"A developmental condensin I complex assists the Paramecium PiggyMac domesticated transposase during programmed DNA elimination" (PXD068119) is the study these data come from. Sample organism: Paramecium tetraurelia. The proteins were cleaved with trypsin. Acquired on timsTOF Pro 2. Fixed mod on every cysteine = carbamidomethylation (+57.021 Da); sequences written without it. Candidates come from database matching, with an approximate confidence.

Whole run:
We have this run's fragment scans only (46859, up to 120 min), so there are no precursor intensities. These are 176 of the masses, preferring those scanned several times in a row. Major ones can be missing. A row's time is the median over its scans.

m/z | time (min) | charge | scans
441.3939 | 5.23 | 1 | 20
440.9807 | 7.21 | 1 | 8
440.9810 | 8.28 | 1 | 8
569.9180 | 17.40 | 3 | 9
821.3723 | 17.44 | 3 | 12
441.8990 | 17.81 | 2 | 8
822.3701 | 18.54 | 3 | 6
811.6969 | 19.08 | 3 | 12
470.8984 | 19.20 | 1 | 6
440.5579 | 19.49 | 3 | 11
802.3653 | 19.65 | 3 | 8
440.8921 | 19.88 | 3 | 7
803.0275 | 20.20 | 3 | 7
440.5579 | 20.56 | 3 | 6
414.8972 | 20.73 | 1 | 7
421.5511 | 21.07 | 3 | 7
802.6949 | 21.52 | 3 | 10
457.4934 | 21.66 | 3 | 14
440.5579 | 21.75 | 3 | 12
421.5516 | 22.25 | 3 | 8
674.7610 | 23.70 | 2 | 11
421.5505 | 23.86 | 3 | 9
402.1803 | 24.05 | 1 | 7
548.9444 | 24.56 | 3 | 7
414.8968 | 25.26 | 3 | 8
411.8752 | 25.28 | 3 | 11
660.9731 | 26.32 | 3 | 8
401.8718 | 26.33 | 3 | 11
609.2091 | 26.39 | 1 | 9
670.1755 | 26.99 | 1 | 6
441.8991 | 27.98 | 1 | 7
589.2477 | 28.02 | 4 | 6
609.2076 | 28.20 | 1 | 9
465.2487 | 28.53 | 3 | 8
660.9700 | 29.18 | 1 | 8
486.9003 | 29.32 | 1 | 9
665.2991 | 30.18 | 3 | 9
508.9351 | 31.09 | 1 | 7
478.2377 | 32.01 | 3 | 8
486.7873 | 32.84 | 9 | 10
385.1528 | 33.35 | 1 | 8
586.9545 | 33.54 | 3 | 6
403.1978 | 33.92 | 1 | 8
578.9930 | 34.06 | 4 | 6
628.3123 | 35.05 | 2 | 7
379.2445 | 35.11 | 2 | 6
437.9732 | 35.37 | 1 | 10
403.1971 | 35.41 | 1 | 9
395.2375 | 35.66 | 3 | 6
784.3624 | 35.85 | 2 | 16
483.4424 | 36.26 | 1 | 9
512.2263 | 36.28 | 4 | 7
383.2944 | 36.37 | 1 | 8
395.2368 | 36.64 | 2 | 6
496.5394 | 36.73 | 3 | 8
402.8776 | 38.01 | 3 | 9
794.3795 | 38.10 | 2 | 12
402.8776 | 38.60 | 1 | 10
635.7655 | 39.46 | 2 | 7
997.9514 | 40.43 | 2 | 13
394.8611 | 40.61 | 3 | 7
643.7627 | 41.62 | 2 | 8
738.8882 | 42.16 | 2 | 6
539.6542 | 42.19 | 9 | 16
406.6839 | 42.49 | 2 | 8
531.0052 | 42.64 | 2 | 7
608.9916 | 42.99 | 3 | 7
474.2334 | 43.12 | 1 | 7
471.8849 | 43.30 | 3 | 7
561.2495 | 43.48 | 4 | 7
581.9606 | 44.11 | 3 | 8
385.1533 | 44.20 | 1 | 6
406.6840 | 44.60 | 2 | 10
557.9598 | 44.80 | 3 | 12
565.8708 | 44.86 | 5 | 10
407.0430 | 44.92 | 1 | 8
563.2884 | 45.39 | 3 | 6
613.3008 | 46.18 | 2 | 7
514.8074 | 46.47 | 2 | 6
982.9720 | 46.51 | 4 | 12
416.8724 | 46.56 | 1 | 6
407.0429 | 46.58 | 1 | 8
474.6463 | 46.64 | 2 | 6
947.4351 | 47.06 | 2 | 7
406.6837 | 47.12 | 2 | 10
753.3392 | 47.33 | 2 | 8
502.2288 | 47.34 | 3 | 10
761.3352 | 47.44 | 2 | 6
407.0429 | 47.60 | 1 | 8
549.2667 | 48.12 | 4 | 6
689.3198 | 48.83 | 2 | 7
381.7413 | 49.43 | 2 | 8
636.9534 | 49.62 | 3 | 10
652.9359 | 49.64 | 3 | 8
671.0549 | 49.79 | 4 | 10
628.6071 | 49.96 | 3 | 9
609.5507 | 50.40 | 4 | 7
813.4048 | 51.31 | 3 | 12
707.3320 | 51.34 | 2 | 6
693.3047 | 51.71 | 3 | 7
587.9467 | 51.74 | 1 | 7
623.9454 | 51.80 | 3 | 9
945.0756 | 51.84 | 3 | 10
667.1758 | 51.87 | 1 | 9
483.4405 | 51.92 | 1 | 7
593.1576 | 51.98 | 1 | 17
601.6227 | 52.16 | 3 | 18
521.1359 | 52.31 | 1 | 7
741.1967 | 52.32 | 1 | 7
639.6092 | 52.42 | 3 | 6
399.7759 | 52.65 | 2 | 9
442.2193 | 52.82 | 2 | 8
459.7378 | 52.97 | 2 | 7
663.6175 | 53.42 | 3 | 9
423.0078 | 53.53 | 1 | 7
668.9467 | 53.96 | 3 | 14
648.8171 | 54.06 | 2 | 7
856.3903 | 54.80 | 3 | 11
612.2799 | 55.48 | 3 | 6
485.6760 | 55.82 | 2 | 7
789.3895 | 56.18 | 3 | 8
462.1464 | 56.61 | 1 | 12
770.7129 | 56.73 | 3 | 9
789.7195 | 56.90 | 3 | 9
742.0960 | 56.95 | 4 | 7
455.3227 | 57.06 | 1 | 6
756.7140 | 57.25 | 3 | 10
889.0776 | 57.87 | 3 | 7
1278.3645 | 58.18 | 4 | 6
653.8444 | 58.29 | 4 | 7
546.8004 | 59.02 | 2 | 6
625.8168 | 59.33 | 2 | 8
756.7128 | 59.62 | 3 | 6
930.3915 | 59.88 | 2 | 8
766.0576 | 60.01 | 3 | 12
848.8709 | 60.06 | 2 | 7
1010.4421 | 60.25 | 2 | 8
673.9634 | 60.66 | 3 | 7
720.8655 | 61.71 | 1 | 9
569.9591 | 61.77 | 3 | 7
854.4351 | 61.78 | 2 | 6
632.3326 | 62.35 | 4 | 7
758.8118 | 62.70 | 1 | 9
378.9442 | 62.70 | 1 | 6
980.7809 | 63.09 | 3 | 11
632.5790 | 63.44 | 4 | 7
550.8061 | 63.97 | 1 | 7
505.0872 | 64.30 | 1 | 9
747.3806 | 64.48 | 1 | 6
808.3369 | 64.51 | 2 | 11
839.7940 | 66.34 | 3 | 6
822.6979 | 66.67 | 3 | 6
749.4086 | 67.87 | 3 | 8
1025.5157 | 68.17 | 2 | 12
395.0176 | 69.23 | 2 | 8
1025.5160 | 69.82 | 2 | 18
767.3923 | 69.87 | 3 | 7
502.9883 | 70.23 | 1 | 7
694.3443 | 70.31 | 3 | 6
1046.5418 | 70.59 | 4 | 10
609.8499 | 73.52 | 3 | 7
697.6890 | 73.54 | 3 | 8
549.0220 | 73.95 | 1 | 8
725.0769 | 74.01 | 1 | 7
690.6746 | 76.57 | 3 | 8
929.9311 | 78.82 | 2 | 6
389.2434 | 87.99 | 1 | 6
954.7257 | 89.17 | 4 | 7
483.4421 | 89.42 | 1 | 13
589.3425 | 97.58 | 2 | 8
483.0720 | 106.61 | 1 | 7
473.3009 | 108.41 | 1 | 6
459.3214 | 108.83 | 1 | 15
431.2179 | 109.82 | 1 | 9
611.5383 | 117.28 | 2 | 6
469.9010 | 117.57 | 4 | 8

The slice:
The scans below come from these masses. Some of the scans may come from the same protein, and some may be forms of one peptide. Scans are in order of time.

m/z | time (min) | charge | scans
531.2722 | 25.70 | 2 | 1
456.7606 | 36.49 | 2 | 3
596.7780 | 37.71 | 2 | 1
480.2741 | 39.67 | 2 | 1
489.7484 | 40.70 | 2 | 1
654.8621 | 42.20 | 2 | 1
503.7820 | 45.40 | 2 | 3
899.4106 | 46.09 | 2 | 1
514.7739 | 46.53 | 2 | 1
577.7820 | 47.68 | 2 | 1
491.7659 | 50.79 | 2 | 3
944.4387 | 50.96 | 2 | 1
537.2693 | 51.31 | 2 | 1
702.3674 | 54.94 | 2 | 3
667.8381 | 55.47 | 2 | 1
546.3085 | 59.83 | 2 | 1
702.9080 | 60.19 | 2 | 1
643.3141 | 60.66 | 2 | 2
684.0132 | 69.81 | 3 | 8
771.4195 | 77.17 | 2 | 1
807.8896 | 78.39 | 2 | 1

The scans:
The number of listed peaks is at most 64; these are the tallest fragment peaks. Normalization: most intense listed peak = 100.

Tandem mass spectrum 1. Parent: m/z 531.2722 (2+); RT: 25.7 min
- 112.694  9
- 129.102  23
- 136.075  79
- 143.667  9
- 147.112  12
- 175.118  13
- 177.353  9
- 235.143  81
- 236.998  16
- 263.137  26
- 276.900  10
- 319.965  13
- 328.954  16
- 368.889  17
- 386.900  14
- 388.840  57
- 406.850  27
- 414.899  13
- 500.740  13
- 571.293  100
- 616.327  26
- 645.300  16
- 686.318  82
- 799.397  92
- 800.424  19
Candidate sequences:
1. YVIDGPNQR: strong
Labelled peaks: {"imm(Y)": 136.075, "y1": 175.118, "a2": 235.143, "b2": 263.137, "y5": 571.293, "y6": 686.318, "y7": 799.397}

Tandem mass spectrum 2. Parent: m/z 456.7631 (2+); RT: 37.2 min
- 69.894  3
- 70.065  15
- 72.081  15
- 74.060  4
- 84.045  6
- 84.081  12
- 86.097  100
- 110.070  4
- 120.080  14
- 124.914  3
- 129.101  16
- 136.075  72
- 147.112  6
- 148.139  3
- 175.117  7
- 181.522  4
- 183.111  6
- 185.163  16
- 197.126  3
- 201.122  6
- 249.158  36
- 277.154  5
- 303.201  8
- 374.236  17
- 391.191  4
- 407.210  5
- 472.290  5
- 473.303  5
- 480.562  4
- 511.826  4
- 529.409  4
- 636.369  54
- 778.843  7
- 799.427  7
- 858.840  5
Candidate sequences:
1. LYYVAGVK: very strong
Labelled peaks: {"imm(V)": 72.081, "imm(K-NH3)": 84.081, "imm(L/I)": 86.097, "y1-H2O": 129.101, "imm(Y)": 136.075, "y1": 147.112, "a2": 249.158, "b2": 277.154, "y3": 303.201, "y4": 374.236, "y5": 473.303, "y6": 636.369, "y7": 799.427}

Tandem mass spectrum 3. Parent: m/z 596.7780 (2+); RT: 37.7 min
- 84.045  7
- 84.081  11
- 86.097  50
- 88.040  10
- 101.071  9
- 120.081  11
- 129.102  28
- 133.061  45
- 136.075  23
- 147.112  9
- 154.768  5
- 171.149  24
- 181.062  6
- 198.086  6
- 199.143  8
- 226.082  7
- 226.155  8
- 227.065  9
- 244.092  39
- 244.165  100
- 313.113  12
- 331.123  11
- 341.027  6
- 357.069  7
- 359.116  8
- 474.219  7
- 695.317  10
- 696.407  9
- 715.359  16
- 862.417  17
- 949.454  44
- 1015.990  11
Candidate sequences:
1. DQSFLQDDPK: very strong
Labelled peaks: {"imm(Q-NH3)": 84.045, "imm(K-NH3)": 84.081, "imm(L/I)": 86.097, "a1": 88.040, "imm(Q)": 101.071, "imm(F)": 120.081, "y1-H2O": 129.102, "y1": 147.112, "b2-H2O": 226.082, "y2-H2O": 226.155, "b2-NH3": 227.065, "b2": 244.092, "y2": 244.165, "b3-H2O": 313.113, "b3": 331.123, "internal QDD": 359.116, "y4": 474.219, "y6": 715.359, "y7": 862.417, "y8": 949.454}

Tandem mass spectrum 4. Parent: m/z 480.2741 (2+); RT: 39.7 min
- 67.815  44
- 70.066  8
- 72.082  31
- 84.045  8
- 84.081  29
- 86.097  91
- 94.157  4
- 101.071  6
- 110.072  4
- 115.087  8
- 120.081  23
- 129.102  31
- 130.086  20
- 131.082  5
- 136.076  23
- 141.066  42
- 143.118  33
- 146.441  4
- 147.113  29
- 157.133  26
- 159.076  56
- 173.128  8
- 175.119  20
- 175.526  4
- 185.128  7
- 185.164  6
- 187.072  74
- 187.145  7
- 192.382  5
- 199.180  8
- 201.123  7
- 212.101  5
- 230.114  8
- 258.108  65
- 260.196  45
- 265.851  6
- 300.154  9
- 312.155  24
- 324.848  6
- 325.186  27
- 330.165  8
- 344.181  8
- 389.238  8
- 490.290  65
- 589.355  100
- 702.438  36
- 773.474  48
Candidate sequences:
1. ADALVTELK: very strong
Labelled peaks: {"imm(V)": 72.082, "imm(E-H2O)": 84.045, "imm(K-NH3)": 84.081, "imm(L/I)": 86.097, "y1-H2O": 129.102, "y1-NH3": 130.086, "y1": 147.113, "internal AL-CO": 157.133, "a2": 159.076, "internal VT-CO": 173.128, "internal AL": 185.128, "b2": 187.072, "internal VT": 201.123, "a3": 230.114, "b3": 258.108, "y2": 260.196, "internal DAL": 300.154, "internal VTE-H2O": 312.155, "internal VTE": 330.165, "internal TEL": 344.181, "y3": 389.238, "y4": 490.290, "y5": 589.355, "y6": 702.438, "y7": 773.474}

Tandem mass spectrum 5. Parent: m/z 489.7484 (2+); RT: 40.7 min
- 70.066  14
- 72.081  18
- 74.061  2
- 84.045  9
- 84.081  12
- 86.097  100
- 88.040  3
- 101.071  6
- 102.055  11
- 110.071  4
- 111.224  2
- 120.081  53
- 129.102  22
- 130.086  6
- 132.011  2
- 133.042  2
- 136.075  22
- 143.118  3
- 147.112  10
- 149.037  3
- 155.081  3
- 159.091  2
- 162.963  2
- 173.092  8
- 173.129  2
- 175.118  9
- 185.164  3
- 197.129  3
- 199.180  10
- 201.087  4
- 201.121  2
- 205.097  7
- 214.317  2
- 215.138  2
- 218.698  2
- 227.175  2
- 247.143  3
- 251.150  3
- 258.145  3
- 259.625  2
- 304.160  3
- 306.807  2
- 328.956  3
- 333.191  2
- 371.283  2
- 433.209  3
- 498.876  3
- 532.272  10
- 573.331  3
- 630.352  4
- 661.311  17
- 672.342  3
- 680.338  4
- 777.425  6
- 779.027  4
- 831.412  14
Candidate sequences:
1. FGIEVEER: very strong
Labelled peaks: {"imm(V)": 72.081, "imm(E-H2O)": 84.045, "imm(L/I)": 86.097, "imm(E)": 102.055, "imm(F)": 120.081, "y1": 175.118, "b2": 205.097, "y2": 304.160, "y3": 433.209, "y4": 532.272, "y5": 661.311, "y7": 831.412}

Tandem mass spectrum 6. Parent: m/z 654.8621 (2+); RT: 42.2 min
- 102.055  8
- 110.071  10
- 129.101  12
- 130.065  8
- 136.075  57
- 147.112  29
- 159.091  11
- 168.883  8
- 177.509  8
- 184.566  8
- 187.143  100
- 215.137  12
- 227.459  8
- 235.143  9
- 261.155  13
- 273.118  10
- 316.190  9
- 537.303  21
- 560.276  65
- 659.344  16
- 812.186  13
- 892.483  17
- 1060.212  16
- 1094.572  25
Candidate sequences:
1. TLTTNIQYINK: very strong
Labelled peaks: {"y1-H2O": 129.101, "imm(Y)": 136.075, "y1": 147.112, "a2": 187.143, "b2": 215.137, "y2": 261.155, "b3": 316.190, "y4": 537.303, "y7": 892.483, "y9": 1094.572}

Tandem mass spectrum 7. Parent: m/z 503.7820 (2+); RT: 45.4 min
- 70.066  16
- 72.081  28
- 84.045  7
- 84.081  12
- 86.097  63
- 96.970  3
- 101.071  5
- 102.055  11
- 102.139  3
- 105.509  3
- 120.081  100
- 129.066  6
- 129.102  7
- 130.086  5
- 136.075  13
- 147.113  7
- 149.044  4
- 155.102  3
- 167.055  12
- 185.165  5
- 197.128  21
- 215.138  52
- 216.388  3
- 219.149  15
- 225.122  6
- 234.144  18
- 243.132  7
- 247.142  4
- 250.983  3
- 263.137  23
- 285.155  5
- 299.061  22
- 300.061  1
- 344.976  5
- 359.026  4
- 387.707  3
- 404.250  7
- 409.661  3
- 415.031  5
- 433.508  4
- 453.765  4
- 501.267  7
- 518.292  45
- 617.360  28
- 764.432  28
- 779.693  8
Candidate sequences:
1. ELFVNGISK: very strong
Labelled peaks: {"imm(V)": 72.081, "imm(E-H2O)": 84.045, "imm(K-NH3)": 84.081, "imm(L/I)": 86.097, "a1": 102.055, "imm(F)": 120.081, "y1-H2O": 129.102, "y1-NH3": 130.086, "y1": 147.113, "a2": 215.138, "internal FV-CO": 219.149, "b2-H2O": 225.122, "y2": 234.144, "b2": 243.132, "internal FV": 247.142, "internal NGI": 285.155, "y4": 404.250, "y5-NH3": 501.267, "y5": 518.292, "y6": 617.360, "y7": 764.432}

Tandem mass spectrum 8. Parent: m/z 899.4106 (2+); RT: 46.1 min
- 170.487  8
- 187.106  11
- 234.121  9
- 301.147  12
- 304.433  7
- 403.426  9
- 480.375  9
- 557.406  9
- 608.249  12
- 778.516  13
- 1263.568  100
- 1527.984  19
Candidate sequences:
1. SVNFSPDGTTLASGSDDK: weak
Labelled peaks: {"b2": 187.106, "b3": 301.147, "y6": 608.249, "y13": 1263.568}

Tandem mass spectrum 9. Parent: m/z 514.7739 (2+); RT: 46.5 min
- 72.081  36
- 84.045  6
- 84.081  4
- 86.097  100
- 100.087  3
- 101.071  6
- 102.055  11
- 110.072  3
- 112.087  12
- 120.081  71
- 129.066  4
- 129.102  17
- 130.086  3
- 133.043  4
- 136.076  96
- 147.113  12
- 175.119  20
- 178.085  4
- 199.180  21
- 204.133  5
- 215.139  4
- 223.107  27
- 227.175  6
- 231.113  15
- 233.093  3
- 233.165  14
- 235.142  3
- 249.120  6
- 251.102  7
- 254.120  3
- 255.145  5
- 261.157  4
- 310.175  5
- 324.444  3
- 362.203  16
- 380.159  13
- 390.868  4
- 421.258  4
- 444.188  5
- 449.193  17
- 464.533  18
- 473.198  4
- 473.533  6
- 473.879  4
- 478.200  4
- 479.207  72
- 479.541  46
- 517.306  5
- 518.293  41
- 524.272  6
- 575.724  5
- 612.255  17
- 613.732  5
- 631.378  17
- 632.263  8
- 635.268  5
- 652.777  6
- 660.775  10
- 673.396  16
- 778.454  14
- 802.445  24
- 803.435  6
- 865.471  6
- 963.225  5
Candidate sequences:
1. YSFIGVGTGK: very strong
Labelled peaks: {"imm(V)": 72.081, "imm(K-NH3)": 84.081, "imm(L/I)": 86.097, "imm(F)": 120.081, "y1-H2O": 129.102, "y1-NH3": 130.086, "imm(Y)": 136.076, "y1": 147.113, "y2": 204.133, "a2": 223.107, "b2-H2O": 233.093, "internal FI-CO": 233.165, "b2": 251.102, "internal FI": 261.157, "y4": 362.203, "b3-H2O": 380.159, "y6": 518.293, "y7": 631.378, "y8": 778.454, "y9": 865.471}

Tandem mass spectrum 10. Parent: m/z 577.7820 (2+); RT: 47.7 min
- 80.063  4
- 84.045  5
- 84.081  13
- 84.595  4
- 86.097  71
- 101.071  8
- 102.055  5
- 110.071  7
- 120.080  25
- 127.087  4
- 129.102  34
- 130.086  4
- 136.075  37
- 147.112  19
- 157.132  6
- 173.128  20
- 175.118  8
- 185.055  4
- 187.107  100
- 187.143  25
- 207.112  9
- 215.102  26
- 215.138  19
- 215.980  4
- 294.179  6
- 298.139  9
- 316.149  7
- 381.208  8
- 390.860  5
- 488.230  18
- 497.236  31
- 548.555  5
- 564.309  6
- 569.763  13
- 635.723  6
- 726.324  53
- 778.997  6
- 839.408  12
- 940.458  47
Candidate sequences:
1. DVTLTEDSFK: very strong
Labelled peaks: {"imm(E-H2O)": 84.045, "imm(K-NH3)": 84.081, "imm(L/I)": 86.097, "imm(E)": 102.055, "imm(F)": 120.080, "y1-H2O": 129.102, "y1-NH3": 130.086, "y1": 147.112, "a2": 187.107, "internal TL-CO": 187.143, "b2": 215.102, "internal TL": 215.138, "y2": 294.179, "b3-H2O": 298.139, "b3": 316.149, "y3": 381.208, "y6": 726.324, "y7": 839.408, "y8": 940.458}

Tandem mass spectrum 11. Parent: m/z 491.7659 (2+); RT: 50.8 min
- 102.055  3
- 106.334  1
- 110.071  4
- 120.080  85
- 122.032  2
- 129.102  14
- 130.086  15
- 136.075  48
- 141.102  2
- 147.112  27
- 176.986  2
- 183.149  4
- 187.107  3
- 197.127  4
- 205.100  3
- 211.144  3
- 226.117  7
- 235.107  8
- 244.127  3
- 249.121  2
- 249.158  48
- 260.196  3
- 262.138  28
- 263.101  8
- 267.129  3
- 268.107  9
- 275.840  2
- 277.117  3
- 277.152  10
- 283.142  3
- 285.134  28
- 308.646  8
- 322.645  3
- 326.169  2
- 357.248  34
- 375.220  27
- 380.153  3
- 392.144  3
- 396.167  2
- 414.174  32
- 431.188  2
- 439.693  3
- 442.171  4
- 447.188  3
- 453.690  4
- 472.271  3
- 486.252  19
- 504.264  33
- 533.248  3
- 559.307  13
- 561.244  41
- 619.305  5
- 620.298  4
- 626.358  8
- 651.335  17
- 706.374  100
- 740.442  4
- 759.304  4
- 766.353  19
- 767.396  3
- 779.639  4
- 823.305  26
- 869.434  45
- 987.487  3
Candidate sequences:
1. IYFSDPIK: very strong
Labelled peaks: {"imm(F)": 120.080, "y1-H2O": 129.102, "y1-NH3": 130.086, "imm(Y)": 136.075, "y1": 147.112, "internal PI-CO": 183.149, "internal PI": 211.144, "internal FS": 235.107, "a2": 249.158, "y2": 260.196, "b2": 277.152, "internal DPI": 326.169, "y3": 357.248, "internal FSDP": 447.188, "y4": 472.271, "y5": 559.307, "y6": 706.374, "y7": 869.434}
Apparently also in the isolation window: FHEFM(ox)DFELDK (3+), giving y2 262.138, b2 285.134, y3 375.220, b3 414.174, y4 504.264, b4 561.244, y5 651.335, y6 766.353, b6 823.305

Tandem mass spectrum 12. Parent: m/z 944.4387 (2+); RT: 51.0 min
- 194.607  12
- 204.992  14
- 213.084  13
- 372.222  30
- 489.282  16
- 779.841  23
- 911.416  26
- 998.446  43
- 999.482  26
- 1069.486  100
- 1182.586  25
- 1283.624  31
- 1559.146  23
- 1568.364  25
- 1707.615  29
Candidate sequences:
1. FSPDGTTLASGSYDNSIR: strong
Labelled peaks: {"internal PD": 213.084, "y4": 489.282, "y8": 911.416, "y9": 998.446, "y10": 1069.486, "y11": 1182.586, "y12": 1283.624}

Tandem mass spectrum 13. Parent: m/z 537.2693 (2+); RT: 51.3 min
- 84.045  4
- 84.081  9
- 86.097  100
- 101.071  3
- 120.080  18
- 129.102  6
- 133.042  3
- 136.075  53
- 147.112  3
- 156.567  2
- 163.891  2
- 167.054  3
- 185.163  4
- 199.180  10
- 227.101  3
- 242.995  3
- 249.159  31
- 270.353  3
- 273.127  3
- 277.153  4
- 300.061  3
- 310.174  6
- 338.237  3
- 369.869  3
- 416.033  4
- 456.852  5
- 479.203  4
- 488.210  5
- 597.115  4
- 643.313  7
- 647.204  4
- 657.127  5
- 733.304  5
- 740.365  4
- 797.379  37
Candidate sequences:
1. LYGPFGEYK: very strong
Labelled peaks: {"imm(E-H2O)": 84.045, "imm(K-NH3)": 84.081, "imm(L/I)": 86.097, "imm(F)": 120.080, "y1-H2O": 129.102, "imm(Y)": 136.075, "y1": 147.112, "a2": 249.159, "b2": 277.153, "y2": 310.174, "y5": 643.313, "y6": 740.365, "y7": 797.379}

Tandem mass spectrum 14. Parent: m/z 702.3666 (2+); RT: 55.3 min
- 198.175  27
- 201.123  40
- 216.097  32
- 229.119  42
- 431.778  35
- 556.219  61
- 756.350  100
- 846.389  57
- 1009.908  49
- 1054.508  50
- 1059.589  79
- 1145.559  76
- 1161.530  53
Candidate sequences:
1. SQEPNISQFVVR: very weak
Labelled peaks: {"b2": 216.097, "b7": 756.350, "y9": 1059.589}

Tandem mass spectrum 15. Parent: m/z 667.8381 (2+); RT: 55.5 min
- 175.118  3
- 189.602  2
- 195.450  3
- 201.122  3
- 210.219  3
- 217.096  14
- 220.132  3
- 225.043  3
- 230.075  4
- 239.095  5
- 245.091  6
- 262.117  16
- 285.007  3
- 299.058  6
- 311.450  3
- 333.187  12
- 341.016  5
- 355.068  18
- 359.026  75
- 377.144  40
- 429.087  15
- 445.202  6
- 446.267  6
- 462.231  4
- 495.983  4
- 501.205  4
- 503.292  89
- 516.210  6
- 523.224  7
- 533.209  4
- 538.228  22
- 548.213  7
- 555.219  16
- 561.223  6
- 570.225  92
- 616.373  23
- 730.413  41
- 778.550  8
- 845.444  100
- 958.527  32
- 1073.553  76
Candidate sequences:
1. FNDLDNIGLTGR: very strong
Labelled peaks: {"y1": 175.118, "internal ND": 230.075, "b2-NH3": 245.091, "b2": 262.117, "y3": 333.187, "b3": 377.144, "y4": 446.267, "y5": 503.292, "y6": 616.373, "y7": 730.413, "y8": 845.444, "y9": 958.527, "y10": 1073.553}

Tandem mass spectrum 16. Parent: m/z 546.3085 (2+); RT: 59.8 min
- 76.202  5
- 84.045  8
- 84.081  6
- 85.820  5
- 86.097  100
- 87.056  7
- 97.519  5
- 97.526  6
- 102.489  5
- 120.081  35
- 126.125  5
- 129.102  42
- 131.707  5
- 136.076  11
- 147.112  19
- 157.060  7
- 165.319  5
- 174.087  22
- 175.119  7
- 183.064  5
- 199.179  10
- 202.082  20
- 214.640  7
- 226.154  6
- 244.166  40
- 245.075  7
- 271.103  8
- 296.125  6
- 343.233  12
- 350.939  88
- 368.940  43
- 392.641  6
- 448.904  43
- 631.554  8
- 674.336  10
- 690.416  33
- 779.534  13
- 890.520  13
Candidate sequences:
1. NSSIFSIVPK: very strong
Labelled peaks: {"imm(K-NH3)": 84.081, "imm(L/I)": 86.097, "a1": 87.056, "imm(F)": 120.081, "y1-H2O": 129.102, "y1": 147.112, "a2": 174.087, "b2": 202.082, "y2-H2O": 226.154, "y2": 244.166, "b3-H2O": 271.103, "y3": 343.233, "y6": 690.416}

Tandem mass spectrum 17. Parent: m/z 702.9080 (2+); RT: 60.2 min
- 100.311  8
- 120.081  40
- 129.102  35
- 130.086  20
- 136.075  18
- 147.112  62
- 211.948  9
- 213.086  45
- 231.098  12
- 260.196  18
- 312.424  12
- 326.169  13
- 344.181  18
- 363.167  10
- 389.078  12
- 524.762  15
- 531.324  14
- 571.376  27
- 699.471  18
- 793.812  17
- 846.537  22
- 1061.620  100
Candidate sequences:
1. (ac)-STISQFKPTLIK: very strong
Labelled peaks: {"imm(F)": 120.081, "y1-H2O": 129.102, "y1-NH3": 130.086, "y1": 147.112, "b2-H2O": 213.086, "b2": 231.098, "y2": 260.196, "b3-H2O": 326.169, "b3": 344.181, "internal SQF": 363.167, "y9^2": 531.324, "y5": 571.376, "y6": 699.471, "y7": 846.537, "y9": 1061.620}

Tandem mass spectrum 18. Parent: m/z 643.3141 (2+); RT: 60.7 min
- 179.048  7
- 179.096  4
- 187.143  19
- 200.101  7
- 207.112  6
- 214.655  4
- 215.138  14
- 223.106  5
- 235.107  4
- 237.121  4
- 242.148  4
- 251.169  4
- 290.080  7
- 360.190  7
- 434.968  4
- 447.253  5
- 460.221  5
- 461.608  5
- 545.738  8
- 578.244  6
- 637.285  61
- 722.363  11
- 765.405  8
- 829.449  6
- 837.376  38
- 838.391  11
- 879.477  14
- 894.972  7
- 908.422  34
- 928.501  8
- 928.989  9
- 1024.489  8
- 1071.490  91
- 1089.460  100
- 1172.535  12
Candidate sequences:
1. ITYADAWNGFK: very strong
Labelled peaks: {"a2": 187.143, "internal YA-CO": 207.112, "b2": 215.138, "internal YA": 235.107, "b3-H2O": 360.190, "y6": 722.363, "y7": 837.376, "y8": 908.422, "y9": 1071.490, "y10": 1172.535}

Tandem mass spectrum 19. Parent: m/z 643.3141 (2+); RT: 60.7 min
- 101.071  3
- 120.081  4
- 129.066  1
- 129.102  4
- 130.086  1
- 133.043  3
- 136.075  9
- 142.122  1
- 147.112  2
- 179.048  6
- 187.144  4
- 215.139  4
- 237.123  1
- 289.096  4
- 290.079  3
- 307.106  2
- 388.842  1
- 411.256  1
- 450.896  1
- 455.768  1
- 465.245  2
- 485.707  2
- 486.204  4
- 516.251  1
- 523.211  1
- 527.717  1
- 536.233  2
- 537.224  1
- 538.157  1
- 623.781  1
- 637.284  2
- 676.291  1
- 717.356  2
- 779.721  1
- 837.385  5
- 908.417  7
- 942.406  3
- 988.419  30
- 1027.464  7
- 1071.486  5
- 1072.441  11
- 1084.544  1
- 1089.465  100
The same precursor as scan 18 and at about the same time. Recurring here: that scan's b2, y7, y8 and y9.
Candidate sequences:
1. ITYADAWNGFK: very strong
Labelled peaks: {"imm(F)": 120.081, "y1-H2O": 129.102, "y1-NH3": 130.086, "imm(Y)": 136.075, "y1": 147.112, "a2": 187.144, "b2": 215.139, "y4": 465.245, "y7": 837.385, "y8": 908.417, "y9": 1071.486}

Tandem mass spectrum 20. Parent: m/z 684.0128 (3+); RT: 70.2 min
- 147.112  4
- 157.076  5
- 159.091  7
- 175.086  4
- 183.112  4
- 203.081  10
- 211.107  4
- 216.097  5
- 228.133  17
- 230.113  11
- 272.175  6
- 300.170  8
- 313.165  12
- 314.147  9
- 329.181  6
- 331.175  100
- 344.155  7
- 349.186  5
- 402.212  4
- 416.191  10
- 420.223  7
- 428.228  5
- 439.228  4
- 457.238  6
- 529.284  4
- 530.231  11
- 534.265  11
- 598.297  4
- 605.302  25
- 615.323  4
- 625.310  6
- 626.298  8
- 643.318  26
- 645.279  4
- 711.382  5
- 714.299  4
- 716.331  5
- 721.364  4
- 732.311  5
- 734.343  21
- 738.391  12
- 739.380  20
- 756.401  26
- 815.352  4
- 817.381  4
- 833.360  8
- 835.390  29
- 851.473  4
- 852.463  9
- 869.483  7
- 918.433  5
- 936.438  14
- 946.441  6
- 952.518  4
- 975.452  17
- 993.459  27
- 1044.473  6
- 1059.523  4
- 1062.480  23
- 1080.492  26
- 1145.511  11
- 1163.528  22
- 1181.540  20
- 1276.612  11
Candidate sequences: unassigned

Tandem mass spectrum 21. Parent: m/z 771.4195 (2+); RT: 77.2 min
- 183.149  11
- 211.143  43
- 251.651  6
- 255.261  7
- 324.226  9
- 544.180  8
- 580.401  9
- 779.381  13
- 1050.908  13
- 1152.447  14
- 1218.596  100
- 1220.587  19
Candidate sequences:
1. LPIPGNLYAELADR: weak
Labelled peaks: {"a2": 183.149, "b2": 211.143, "b3": 324.226, "y11": 1218.596}

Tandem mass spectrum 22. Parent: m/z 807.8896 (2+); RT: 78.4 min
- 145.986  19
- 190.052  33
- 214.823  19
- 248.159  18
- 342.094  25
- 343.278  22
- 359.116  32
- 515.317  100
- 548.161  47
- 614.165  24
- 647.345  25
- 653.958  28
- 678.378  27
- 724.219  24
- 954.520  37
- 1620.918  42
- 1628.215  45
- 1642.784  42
Candidate sequences:
1. (ac)-M(ox)DQDLYIYPGITK: very strong
Labelled peaks: {"b1": 190.052, "y2": 248.159, "internal DQD": 359.116, "y5": 515.317, "b4": 548.161, "y6": 678.378, "y8": 954.520}

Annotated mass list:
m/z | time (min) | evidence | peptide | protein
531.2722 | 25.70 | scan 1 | YVIDGPNQR | Alanine--tRNA ligase (A0C260)
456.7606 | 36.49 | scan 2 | LYYVAGVK | Alanine--tRNA ligase (A0C260)
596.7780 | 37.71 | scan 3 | DQSFLQDDPK | Uncharacterized protein (A0CYN3)
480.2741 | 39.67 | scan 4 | ADALVTELK | RNA helicase (A0BPV0)
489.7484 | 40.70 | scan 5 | FGIEVEER | phenylalanine--tRNA ligase (A0CJC7)
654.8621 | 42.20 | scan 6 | TLTTNIQYINK | phenylalanine--tRNA ligase (A0CJC7)
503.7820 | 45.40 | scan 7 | ELFVNGISK | RRM domain-containing protein (A0E4Y9)
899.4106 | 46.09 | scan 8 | SVNFSPDGTTLASGSDDK (uncertain) | a variant or close relative of Uncharacterized protein (A0D2W5), if the peptide is right
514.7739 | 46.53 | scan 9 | YSFIGVGTGK | Alanine--tRNA ligase (A0C260)
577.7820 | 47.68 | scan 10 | DVTLTEDSFK | phenylalanine--tRNA ligase (A0CJC7)
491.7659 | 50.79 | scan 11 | IYFSDPIK | RRM domain-containing protein (A0E4Y9)
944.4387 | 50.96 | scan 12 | FSPDGTTLASGSYDNSIR | Uncharacterized protein (A0D2W5)
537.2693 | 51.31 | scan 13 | LYGPFGEYK | Alanine--tRNA ligase (A0C260)
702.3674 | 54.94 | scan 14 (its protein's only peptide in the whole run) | SQEPNISQFVVR (only a guess) | Alpha-type protein kinase domain-containing protein (A0D5T5), if the peptide is right (rests on one peptide)
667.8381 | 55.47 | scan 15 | FNDLDNIGLTGR | Alanine--tRNA ligase (A0C260)
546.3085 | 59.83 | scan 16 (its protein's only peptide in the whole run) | NSSIFSIVPK | Oxidation resistance protein 1 (A0EHC3) (rests on one peptide)
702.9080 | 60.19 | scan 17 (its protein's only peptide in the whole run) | (ac)-STISQFKPTLIK | tRNA-binding domain-containing protein (A0EEU3) (rests on one peptide)
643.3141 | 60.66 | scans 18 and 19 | ITYADAWNGFK | Alanine--tRNA ligase (A0C260)
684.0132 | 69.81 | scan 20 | unassigned | -
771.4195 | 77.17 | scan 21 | LPIPGNLYAELADR (uncertain) | Alanine--tRNA ligase (A0C260), if the peptide is right
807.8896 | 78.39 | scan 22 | (ac)-M(ox)DQDLYIYPGITK | Uncharacterized protein (A0CYN3)

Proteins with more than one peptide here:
- Scans 1, 2, 9, 13, 15, 18 and 19: 6 peptides of Alanine--tRNA ligase (GSPATT00034354001, A0C260). These scans cover residues 81-90, 97-107, 168-179, 425-433, 769-776 and 834-842 of its 954 residues. Scan 21 may belong here too.
- Scans 3 and 22: 2 peptides of Uncharacterized protein (GSPATT00011501001, A0CYN3). These scans cover residues 1-13 and 33-42 of its 158 residues.
- Scans 5, 6 and 10: 3 peptides of phenylalanine--tRNA ligase (GSPATT00000605001, A0CJC7). These scans cover residues 31-38, 107-116 and 285-295 of its 576 residues.
- Scans 7 and 11: 2 peptides of RRM domain-containing protein (GSPATT00023532001, A0E4Y9). These scans cover residues 153-161 and 223-230 of its 599 residues.